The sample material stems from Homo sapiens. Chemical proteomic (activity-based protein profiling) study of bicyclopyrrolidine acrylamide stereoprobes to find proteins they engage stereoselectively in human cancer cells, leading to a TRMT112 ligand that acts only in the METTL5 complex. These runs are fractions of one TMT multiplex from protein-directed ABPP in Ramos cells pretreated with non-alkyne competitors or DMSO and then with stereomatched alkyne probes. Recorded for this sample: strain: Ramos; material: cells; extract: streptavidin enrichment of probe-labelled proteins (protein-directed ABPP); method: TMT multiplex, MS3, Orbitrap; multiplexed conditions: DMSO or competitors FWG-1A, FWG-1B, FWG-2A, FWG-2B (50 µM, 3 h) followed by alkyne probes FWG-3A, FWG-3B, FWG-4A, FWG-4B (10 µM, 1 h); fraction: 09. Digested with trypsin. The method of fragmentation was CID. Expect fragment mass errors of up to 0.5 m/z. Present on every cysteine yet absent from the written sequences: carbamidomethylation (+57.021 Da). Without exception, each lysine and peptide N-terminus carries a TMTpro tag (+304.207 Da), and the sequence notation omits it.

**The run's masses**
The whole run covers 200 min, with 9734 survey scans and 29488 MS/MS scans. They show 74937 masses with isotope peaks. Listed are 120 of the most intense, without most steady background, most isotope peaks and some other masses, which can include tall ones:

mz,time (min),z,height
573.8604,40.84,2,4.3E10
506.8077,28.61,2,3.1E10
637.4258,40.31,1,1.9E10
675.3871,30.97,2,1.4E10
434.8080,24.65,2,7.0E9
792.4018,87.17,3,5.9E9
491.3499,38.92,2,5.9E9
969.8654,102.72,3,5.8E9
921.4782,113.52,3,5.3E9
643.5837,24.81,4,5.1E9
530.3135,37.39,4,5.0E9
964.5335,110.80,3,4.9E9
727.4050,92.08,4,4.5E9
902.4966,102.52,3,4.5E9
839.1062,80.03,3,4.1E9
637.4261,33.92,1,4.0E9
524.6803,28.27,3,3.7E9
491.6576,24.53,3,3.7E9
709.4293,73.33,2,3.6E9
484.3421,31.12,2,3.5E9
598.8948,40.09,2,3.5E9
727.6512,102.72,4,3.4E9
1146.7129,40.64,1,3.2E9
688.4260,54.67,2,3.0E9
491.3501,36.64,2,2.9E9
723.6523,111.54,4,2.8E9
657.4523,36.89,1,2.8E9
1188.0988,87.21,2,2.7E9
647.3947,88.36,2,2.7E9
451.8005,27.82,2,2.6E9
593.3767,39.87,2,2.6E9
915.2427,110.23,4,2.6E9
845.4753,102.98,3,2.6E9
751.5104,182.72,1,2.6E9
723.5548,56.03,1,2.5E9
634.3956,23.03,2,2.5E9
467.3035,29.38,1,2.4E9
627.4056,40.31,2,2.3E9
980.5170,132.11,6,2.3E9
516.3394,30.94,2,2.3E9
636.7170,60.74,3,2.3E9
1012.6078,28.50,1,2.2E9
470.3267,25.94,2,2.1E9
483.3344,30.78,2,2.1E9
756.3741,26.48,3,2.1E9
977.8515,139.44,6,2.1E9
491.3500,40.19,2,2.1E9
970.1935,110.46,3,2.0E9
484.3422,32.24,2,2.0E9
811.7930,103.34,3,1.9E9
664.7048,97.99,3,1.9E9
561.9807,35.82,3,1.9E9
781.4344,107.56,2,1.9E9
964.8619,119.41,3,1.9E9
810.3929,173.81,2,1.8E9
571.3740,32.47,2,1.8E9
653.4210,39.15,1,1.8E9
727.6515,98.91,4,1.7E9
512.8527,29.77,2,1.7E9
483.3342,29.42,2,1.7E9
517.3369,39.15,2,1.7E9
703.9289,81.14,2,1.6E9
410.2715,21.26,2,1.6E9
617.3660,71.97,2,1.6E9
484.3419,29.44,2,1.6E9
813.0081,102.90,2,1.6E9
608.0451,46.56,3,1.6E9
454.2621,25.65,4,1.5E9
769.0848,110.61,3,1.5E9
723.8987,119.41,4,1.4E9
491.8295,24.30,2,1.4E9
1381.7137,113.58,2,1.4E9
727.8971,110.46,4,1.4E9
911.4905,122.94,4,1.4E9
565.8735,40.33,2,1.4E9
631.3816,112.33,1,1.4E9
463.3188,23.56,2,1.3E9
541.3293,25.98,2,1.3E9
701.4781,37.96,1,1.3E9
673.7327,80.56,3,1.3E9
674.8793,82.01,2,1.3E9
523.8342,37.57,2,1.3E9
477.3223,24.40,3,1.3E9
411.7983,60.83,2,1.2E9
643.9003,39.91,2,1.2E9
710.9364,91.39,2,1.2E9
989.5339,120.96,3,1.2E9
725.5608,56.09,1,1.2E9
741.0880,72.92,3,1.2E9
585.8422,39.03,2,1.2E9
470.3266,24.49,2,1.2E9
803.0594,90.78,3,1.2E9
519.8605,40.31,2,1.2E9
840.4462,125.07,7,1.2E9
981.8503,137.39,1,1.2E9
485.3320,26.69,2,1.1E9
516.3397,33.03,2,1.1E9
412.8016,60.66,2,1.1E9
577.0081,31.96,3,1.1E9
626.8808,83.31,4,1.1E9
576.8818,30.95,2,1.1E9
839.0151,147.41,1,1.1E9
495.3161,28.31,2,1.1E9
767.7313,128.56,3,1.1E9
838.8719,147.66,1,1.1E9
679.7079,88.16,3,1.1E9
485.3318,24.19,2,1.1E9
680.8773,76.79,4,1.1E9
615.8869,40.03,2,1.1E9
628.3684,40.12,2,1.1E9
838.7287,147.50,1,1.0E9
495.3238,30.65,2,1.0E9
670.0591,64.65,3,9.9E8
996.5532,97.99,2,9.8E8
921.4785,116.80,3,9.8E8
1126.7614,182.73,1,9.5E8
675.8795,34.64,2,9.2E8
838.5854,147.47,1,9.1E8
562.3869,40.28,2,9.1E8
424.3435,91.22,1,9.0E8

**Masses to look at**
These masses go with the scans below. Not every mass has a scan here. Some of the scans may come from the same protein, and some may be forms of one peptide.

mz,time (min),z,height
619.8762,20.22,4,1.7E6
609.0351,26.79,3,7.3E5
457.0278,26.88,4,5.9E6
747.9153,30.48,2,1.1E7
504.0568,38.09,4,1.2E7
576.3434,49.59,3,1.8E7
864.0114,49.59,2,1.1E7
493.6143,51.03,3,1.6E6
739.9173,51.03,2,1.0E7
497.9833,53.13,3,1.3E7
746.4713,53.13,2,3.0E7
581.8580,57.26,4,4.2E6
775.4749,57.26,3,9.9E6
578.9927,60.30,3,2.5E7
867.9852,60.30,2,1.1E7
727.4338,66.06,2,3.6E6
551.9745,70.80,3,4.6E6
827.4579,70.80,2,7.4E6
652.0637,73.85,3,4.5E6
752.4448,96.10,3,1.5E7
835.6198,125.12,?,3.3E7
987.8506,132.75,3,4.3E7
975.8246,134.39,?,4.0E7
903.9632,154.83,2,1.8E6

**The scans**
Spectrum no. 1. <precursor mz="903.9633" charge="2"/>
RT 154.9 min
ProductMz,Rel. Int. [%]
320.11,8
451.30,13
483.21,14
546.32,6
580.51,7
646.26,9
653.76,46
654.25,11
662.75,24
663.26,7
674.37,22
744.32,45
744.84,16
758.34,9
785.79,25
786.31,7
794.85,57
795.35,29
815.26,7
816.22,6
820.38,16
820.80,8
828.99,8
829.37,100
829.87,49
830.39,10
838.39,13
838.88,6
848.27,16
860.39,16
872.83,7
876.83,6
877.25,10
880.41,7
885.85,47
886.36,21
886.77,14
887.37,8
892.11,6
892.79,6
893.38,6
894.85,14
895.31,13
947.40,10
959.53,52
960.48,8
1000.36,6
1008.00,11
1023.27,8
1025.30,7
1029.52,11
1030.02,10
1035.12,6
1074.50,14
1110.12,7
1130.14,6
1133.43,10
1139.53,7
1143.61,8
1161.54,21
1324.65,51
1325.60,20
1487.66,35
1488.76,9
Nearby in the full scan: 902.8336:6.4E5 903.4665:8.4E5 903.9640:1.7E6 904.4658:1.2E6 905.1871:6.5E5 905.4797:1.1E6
Ions assigned: y3 = 320.11, y4 = 483.21, y5 = 646.26, y7 = 848.27, y8 = 947.40, y9 = 1133.43, b3 = 546.32, b4 = 674.37, b5 = 860.39, b6 = 959.53, b7 = 1074.50, b8 = 1161.54, b9 = 1324.65, b10 = 1487.66, b8-H2O = 1143.61, p-H2O++ = 894.85, b6 isotope = 960.48, b9 isotope = 1325.60, b10 isotope = 1488.76
Candidate: GLAQWVDSYYTSL
Confidence: 0.99
From: A-kinase anchor protein 1, mitochondrial (AKAP1, Q92667)

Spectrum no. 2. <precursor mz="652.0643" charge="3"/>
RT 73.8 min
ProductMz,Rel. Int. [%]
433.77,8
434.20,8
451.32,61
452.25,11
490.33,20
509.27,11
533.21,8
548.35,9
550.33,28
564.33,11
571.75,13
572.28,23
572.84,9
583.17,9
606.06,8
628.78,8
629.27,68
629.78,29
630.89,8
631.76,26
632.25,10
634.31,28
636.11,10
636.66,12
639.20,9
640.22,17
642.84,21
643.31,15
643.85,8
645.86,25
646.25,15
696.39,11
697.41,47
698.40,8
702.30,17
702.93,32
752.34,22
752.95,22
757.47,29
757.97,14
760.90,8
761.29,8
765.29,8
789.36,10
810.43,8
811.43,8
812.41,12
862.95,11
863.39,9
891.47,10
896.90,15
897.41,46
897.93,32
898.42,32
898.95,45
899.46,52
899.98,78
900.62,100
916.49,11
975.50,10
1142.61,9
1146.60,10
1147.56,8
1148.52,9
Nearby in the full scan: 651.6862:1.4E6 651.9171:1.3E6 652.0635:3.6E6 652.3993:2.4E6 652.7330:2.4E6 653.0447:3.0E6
Ions assigned: y1 = 451.32, y2 = 550.33, y3 = 697.41, y4 = 812.41, y5 = 975.50, y7++ = 761.29, b1 = 434.20, b2++ = 433.77, b3++ = 490.33, b4 = 1142.61, b4++ = 571.75, b5++ = 629.27, b6++ = 702.93, y2-NH3 = 533.21, p-H2O+++ = 646.25, y1 isotope = 452.25, y3 isotope = 698.40
Candidate: EKLYDFVK
Confidence: 0.99
From: Phosphatidylinositol 3,4,5-trisphosphate 5-phosphatase 1 (INPP5D, Q92835)

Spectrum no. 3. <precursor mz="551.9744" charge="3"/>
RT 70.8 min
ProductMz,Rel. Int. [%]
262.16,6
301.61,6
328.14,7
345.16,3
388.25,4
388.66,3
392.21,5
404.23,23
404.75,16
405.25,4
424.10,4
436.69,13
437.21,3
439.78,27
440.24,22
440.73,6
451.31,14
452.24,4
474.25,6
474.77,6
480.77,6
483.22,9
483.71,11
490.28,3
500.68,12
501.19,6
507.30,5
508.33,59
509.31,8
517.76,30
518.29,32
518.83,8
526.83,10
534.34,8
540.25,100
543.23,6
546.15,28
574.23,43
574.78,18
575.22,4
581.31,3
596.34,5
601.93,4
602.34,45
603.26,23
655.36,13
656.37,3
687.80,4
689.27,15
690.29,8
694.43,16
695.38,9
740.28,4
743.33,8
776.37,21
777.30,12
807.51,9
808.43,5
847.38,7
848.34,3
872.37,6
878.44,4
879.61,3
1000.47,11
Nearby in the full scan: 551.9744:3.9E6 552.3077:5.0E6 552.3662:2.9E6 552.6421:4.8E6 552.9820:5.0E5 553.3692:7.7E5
Ions assigned: y2 = 262.16, y5 = 602.34, y6 = 689.27, y6++ = 345.16, y7 = 776.37, y7++ = 388.66, y8 = 847.38, y9++ = 480.77, b2 = 581.31, b3 = 694.43, b4 = 807.51, b5 = 878.44, b6++ = 483.71, b7++ = 526.83, b7-H2O++ = 517.76, a1 = 440.24, p-H2O+++ = 546.15, y5 isotope = 603.26, y6 isotope = 690.29, b3 isotope = 695.38, y7 isotope = 777.30, b4 isotope = 808.43, y8 isotope = 848.34
Candidate: YLLLASSPQDSR
Confidence: 0.99
From: TBC1 domain family member 17 (TBC1D17, Q9HA65)

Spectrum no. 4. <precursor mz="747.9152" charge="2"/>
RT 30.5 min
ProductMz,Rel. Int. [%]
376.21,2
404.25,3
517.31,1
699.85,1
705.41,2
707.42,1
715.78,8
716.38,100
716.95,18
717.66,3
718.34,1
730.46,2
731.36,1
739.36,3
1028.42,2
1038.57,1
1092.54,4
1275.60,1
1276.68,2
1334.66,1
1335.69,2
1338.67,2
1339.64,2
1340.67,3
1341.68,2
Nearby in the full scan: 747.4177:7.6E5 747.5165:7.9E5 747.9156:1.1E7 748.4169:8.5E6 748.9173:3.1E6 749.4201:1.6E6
Ions assigned: b1 = 404.25
Candidate: VLTQM[+15.9949]GSPSVR
Confidence: 0.60
From: Mothers against decapentaplegic homolog 2 (SMAD2, Q15796), if the peptide is right

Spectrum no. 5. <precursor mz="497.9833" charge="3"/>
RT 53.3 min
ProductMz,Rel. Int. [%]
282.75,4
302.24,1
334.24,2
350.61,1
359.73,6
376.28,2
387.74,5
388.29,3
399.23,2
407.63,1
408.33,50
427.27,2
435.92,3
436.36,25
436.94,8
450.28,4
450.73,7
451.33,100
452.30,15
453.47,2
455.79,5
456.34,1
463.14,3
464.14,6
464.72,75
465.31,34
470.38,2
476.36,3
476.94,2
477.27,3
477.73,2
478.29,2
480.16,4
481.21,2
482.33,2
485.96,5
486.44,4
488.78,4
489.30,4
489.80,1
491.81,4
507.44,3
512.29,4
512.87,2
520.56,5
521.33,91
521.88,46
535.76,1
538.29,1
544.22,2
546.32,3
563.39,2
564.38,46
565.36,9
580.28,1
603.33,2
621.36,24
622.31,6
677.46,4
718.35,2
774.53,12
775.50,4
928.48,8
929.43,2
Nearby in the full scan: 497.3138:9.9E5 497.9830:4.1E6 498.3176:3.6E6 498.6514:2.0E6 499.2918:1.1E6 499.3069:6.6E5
Ions assigned: y1 = 451.33, y2 = 564.38, y3 = 677.46, y4 = 774.53, y4++ = 387.74, y5++ = 436.36, b4 = 621.36, b5 = 718.35, b5++ = 359.73, b6++ = 408.33, b7 = 928.48, b8++ = 521.33, b6-H2O++ = 399.23, b7++ or y6++ = 464.72, y1 isotope = 452.30, y2 isotope = 565.36, b4 isotope = 622.31, y4 isotope = 775.50, b7 isotope = 929.43
Candidate: ASTGPPLIK
Confidence: 0.99
From: Pleckstrin homology domain-containing family A member 2 (PLEKHA2, Q9HB19)

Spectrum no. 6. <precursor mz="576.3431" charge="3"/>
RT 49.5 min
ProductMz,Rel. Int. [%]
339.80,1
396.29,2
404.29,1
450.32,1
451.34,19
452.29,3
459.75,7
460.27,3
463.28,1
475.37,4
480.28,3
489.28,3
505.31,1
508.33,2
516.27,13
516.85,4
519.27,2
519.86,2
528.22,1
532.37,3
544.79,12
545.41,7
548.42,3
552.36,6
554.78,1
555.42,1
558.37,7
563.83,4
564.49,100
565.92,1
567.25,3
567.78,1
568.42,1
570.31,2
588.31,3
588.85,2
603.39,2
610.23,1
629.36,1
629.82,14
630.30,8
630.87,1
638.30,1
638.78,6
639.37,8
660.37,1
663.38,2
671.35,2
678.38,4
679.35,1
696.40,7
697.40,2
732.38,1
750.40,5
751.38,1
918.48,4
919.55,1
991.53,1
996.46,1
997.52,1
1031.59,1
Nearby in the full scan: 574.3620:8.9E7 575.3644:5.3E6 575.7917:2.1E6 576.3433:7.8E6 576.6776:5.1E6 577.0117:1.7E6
Ions assigned: y1 = 451.34, y2 = 552.36, y3 = 639.37, y4 = 696.40, y7++ = 489.28, b5 = 750.40, b7 = 918.48, b7++ = 459.75, b8++ = 516.27, b9++ = 544.79, b10++ = 588.31, b11++ = 638.78, y4-H2O = 678.38, y7-H2O++ = 480.28, b11-H2O++ = 629.82, a3 = 564.49, y1 isotope = 452.29, y4-H2O isotope = 679.35, y4 isotope = 697.40, b5 isotope = 751.38, b7 isotope = 919.55
Candidate: SLSASPALGSTK
Confidence: 0.99
From: NAD kinase (NADK, O95544)

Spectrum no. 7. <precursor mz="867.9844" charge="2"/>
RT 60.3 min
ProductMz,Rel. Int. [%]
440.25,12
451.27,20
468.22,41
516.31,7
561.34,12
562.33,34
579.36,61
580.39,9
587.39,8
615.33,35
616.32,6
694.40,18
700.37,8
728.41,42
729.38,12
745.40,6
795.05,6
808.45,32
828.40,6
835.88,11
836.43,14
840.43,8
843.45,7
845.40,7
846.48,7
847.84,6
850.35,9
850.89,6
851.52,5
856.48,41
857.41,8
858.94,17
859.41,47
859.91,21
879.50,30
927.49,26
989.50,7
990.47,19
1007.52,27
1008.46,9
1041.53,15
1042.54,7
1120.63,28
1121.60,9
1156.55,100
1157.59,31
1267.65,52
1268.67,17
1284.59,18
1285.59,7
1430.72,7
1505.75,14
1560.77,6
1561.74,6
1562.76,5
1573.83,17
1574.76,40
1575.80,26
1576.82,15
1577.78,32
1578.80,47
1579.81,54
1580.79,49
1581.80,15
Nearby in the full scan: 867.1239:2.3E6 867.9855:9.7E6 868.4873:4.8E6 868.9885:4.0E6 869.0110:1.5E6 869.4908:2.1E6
Ions assigned: y1 = 451.27, y2 = 579.36, y3 = 694.40, y4 = 808.45, y5 = 879.50, y6 = 1007.52, y7 = 1120.63, y8 = 1267.65, b1 = 468.22, b2 = 615.33, b3 = 728.41, b4 = 856.48, b5 = 927.49, b6 = 1041.53, b7 = 1156.55, b8 = 1284.59, y2-H2O = 561.34, y2-NH3 = 562.33, y6-H2O = 989.50, y6-NH3 = 990.47, a1 = 440.25, a2 = 587.39, a3 = 700.37, a4 = 828.40, p-H2O++ = 858.94, p-NH3++ = 859.91, y2 isotope = 580.39, b2 isotope = 616.32, b3 isotope = 729.38, b4 isotope = 857.41, y6 isotope = 1008.46, b6 isotope = 1042.54, y7 isotope = 1121.60, b7 isotope = 1157.59, y8 isotope = 1268.67, b8 isotope = 1285.59
Candidate: YFLQANDQK
Confidence: 0.99
From: Pleckstrin homology domain-containing family A member 2 (PLEKHA2, Q9HB19)

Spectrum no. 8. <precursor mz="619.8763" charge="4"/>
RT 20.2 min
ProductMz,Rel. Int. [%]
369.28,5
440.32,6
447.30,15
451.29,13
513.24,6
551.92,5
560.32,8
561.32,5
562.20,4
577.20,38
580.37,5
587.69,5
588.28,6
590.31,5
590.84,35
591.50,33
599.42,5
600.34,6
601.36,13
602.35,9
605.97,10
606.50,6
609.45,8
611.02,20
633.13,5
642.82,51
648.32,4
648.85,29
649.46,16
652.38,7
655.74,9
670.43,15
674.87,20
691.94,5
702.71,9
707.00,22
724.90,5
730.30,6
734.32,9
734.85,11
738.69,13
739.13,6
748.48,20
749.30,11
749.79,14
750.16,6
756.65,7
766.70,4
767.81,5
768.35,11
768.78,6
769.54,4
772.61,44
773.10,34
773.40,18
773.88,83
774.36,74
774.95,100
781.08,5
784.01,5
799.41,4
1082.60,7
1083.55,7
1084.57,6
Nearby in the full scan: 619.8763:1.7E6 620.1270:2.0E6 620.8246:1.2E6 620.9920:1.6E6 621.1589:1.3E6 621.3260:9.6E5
Ions assigned: y1 = 451.29, y2 = 580.37, y4 = 748.48, y7++ = 691.94, y9++ = 799.41, b6++ = 591.50, b8+++ = 577.20, b7++ or y6++ = 648.85, y4 isotope = 749.30
Candidate: KAASQSDKPAEK
Confidence: 0.95
From: Ena/VASP-like protein (EVL, Q9UI08)

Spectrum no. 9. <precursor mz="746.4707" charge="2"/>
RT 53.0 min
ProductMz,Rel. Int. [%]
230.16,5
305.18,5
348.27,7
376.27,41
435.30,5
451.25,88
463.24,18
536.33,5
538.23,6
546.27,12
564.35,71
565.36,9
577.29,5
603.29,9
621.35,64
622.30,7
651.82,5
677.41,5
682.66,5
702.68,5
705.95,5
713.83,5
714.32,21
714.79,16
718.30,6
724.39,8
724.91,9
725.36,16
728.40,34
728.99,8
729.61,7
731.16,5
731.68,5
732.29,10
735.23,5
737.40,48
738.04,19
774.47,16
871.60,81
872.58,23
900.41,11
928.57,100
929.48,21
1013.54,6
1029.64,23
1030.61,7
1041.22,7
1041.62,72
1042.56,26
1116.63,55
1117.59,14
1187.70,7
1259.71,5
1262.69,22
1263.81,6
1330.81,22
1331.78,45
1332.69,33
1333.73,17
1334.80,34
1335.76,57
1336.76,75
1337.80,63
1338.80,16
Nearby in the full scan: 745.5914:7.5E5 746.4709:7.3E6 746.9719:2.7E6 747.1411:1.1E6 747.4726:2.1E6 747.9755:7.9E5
Same neutral mass as scan 5, at another charge and at about the same time. The peaks in common include that scan's b4, b5, y1, y3 and y4.
Ions assigned: y1 = 451.25, y3 = 677.41, y4 = 774.47, y5 = 871.60, y6 = 928.57, y7 = 1029.64, y8 = 1116.63, b1 = 376.27, b2 = 463.24, b4 = 621.35, b5 = 718.30, b8 = 1041.62, b3-H2O = 546.27, b4-H2O = 603.29, a1 = 348.27, a2 = 435.30, a3 = 536.33, a8 = 1013.54, y2 or b3 = 564.35, p-H2O++ = 737.40, b4 isotope = 622.30, y5 isotope = 872.58, y6 isotope = 929.48, y7 isotope = 1030.61, b8 isotope = 1042.56, y8 isotope = 1117.59
Candidate: ASTGPPLIK
Confidence: 0.99
From: Pleckstrin homology domain-containing family A member 2 (PLEKHA2, Q9HB19)

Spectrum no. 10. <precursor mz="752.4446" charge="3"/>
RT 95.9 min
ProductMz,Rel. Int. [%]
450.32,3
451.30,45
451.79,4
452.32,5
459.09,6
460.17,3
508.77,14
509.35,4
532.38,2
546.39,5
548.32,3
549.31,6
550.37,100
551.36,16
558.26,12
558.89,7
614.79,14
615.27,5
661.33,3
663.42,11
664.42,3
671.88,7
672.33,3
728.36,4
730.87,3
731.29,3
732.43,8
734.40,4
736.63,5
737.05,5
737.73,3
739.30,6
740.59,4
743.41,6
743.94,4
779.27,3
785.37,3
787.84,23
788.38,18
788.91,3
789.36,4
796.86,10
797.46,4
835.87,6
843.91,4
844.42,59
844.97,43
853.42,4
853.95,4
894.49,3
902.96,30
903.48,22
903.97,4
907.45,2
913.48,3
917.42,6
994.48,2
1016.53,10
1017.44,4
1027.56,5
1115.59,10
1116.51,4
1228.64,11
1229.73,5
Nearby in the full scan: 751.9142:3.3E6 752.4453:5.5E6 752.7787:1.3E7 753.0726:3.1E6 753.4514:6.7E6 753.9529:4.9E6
Ions assigned: y1 = 451.30, y2 = 550.37, y3 = 663.42, y5 = 913.48, y6 = 1027.56, b2 = 546.39, b3 = 661.33, b5 = 917.42, b6 = 1016.53, b6++ = 508.77, b7 = 1115.59, b7++ = 558.26, b8 = 1228.64, b8++ = 614.79, b9++ = 671.88, b11++ = 796.86, b12++ = 853.42, b13++ = 902.96, y2-H2O = 532.38, y4-H2O = 732.43, b11-H2O++ = 787.84, b12-H2O++ = 844.42, y2 isotope = 551.36, y3 isotope = 664.42, b6 isotope = 1017.44, b7 isotope = 1116.51, b8 isotope = 1229.73
Candidate: LQDQQVVINYSIVK
Confidence: 0.99
From: Ena/VASP-like protein (EVL, Q9UI08)

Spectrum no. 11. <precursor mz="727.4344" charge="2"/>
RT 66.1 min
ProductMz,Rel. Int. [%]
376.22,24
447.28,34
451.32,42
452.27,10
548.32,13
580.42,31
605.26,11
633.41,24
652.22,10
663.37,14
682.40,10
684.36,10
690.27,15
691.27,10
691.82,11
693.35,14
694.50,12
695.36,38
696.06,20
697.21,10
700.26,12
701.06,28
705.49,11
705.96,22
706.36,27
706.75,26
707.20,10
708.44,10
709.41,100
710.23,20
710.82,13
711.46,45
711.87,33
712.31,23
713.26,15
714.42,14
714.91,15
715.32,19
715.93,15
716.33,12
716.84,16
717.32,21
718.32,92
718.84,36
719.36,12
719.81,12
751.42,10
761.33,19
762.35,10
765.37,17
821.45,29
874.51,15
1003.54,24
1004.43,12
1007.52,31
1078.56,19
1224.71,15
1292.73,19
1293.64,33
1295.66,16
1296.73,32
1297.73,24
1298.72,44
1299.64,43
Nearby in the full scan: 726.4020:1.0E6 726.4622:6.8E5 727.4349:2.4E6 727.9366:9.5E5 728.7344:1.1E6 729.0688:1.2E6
Ions assigned: y1 = 451.32, y2 = 580.42, y3 = 693.35, y5 = 821.45, y6 = 1007.52, y7 = 1078.56, b1 = 376.22, b2 = 447.28, b3 = 633.41, b4 = 690.27, b5 = 761.33, b6 = 874.51, b7 = 1003.54, p-H2O++ = 718.32, y1 isotope = 452.27, b5 isotope = 762.35, b7 isotope = 1004.43
Candidate: AAWGALEK
Confidence: 0.99
From: Tyrosyl-DNA phosphodiesterase 1 (TDP1, Q9NUW8)

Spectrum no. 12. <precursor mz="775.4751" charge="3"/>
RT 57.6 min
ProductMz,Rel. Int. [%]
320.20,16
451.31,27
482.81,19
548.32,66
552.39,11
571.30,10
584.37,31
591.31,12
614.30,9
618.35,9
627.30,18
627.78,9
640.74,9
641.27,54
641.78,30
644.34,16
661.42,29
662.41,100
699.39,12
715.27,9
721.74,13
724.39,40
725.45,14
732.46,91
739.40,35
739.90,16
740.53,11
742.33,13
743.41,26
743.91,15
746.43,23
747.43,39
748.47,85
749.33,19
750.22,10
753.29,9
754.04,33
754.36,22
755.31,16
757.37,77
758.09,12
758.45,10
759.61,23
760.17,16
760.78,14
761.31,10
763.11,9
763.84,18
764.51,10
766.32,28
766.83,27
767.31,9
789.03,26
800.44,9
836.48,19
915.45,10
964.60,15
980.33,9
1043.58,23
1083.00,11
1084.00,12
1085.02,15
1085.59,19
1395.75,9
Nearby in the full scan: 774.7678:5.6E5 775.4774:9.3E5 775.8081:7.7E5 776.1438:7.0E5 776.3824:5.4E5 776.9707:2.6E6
Ions assigned: y1 = 451.31, y4 = 748.47, y7 = 1043.58, b2 = 836.48, b3 = 964.60, b3++ = 482.81, b6++ = 641.27, b8++ = 739.40, b9++ = 789.03, y4 isotope = 749.33
Candidate: KVQPGYPVVPAEK
Confidence: 0.98
From: A-kinase anchor protein 1, mitochondrial (AKAP1, Q92667)

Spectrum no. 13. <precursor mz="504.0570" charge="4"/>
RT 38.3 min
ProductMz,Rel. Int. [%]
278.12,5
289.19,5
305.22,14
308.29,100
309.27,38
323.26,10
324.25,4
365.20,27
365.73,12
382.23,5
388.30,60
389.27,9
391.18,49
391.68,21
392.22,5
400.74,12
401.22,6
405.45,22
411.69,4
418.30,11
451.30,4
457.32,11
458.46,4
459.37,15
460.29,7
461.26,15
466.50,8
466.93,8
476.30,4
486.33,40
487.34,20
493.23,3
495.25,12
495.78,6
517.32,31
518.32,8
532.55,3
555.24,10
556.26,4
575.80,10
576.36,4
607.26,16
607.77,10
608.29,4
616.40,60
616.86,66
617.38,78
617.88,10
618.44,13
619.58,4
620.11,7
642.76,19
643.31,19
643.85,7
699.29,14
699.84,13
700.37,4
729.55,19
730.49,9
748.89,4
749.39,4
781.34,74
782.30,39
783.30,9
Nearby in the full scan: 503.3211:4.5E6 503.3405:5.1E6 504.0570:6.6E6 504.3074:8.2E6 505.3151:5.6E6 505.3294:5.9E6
Ions assigned: y2 = 289.19, y4 = 555.24, y4++ = 278.12, y6 = 781.34, y6++ = 391.18, y7++ = 607.26, y8++ = 643.31, y9++ = 699.29, y10++ = 748.89, b1 = 418.30, b2 = 517.32, b3 = 616.40, b4 = 729.55, b6++ = 617.38, b2 isotope = 518.32, y4 isotope = 556.26, b4 isotope = 730.49, y6 isotope = 782.30
Candidate: IVVLAKPEHENR
Confidence: 0.99
From: Phosphatidylinositol 3,4,5-trisphosphate 5-phosphatase 1 (INPP5D, Q92835)

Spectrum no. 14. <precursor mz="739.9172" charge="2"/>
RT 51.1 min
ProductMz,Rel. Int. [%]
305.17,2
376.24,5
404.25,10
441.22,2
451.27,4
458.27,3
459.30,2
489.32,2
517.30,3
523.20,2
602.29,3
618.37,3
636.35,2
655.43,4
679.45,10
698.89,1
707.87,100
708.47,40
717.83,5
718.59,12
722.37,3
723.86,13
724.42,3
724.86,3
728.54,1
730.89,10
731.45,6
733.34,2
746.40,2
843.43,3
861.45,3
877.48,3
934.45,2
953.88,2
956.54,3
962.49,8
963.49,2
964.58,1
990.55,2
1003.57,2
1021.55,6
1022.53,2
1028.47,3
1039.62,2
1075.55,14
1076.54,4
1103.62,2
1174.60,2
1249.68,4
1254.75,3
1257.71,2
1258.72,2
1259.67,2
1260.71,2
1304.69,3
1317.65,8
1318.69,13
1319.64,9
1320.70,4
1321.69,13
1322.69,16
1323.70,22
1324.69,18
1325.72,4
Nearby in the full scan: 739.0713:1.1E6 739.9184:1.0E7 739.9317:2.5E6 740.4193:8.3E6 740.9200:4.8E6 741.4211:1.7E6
Ions assigned: y4 = 458.27, y6 = 602.29, y7 = 733.34, y8 = 861.45, y9 = 962.49, y10 = 1075.55, b1 = 404.25, b2 = 517.30, b3 = 618.37, b5 = 877.48, b6 = 934.45, b7 = 1021.55, b10 = 1304.69, y8-H2O = 843.43, b7-H2O = 1003.57, a1 = 376.24, a2 = 489.32, a4 = 718.59, p-H2O++ = 730.89, y9 isotope = 963.49, b7 isotope = 1022.53, y10 isotope = 1076.54
Candidate: VLTQMGSPSVR
Confidence: 0.99
From: Mothers against decapentaplegic homolog 2 (SMAD2, Q15796)

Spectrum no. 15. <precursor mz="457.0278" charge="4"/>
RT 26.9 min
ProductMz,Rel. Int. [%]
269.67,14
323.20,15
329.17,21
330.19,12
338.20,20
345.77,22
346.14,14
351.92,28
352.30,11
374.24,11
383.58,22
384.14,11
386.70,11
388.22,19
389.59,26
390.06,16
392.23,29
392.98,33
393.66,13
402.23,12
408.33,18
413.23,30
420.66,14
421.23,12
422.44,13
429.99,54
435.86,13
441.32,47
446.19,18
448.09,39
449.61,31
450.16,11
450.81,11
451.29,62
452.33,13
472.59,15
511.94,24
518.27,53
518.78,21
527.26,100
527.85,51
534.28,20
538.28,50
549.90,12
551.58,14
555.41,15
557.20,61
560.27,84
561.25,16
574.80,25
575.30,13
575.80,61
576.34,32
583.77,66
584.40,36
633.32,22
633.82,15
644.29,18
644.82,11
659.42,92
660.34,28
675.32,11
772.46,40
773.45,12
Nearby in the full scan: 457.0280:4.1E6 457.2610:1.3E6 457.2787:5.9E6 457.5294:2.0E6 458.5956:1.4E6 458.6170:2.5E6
Ions assigned: y1 = 451.29, y2 = 538.28, y3 = 675.32, y6++ = 527.26, y7++ = 583.77, y8++ = 633.32, b1 = 392.23, b3 = 560.27, b4 = 659.42, b5 = 772.46, b5++ = 386.70, b7++ = 511.94, b8++ = 575.80, b9++ = 644.29, b9+++ = 429.99, y1 isotope = 452.33, b3 isotope = 561.25, b4 isotope = 660.34, b5 isotope = 773.45
Candidate: SPAVLHLQHSK
Confidence: 0.99
From: Phosphatidylinositol 3,4,5-trisphosphate 5-phosphatase 1 (INPP5D, Q92835)

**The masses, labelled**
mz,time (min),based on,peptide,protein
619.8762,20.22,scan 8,KAASQSDKPAEK,EVL
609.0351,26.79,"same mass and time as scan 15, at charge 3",SPAVLHLQHSK,INPP5D
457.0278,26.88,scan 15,SPAVLHLQHSK,INPP5D
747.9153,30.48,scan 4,VLTQM[+15.9949]GSPSVR (uncertain),"SMAD2, if the peptide is right"
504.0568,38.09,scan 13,IVVLAKPEHENR,INPP5D
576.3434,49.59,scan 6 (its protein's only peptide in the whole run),SLSASPALGSTK,NADK (rests on one peptide)
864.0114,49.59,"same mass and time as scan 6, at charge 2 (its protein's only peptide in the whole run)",SLSASPALGSTK,NADK (rests on one peptide)
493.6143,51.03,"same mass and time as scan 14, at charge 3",VLTQMGSPSVR,SMAD2
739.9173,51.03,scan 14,VLTQMGSPSVR,SMAD2
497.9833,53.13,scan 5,ASTGPPLIK,PLEKHA2
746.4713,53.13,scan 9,ASTGPPLIK,PLEKHA2
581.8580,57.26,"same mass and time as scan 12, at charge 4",KVQPGYPVVPAEK,AKAP1
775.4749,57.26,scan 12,KVQPGYPVVPAEK,AKAP1
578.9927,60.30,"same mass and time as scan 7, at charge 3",YFLQANDQK,PLEKHA2
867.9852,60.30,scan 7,YFLQANDQK,PLEKHA2
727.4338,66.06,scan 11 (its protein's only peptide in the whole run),AAWGALEK,TDP1 (rests on one peptide)
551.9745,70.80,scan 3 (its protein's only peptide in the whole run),YLLLASSPQDSR,TBC1D17 (rests on one peptide)
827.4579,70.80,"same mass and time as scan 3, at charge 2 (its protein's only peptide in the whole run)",YLLLASSPQDSR,TBC1D17 (rests on one peptide)
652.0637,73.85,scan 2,EKLYDFVK,INPP5D
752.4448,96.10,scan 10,LQDQQVVINYSIVK,EVL
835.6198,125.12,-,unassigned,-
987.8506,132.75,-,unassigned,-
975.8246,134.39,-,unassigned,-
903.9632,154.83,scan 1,GLAQWVDSYYTSL,AKAP1

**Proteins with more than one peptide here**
- Scans 1 and 12: 2 peptides of A-kinase anchor protein 1, mitochondrial (AKAP1, Q92667). These scans cover residues 177-189 and 891-903 of its 903 residues.
- Scans 2, 13 and 15: 3 peptides of Phosphatidylinositol 3,4,5-trisphosphate 5-phosphatase 1 (INPP5D, Q92835). These scans cover residues 490-501, 862-869 and 1147-1157 of its 1189 residues.
- Scans 5, 7 and 9: 2 peptides of Pleckstrin homology domain-containing family A member 2 (PLEKHA2, Q9HB19). These scans cover residues 91-99 and 193-201 of its 425 residues.
- Scans 8 and 10: 2 peptides of Ena/VASP-like protein (EVL, Q9UI08). These scans cover residues 54-67 and 280-291 of its 416 residues.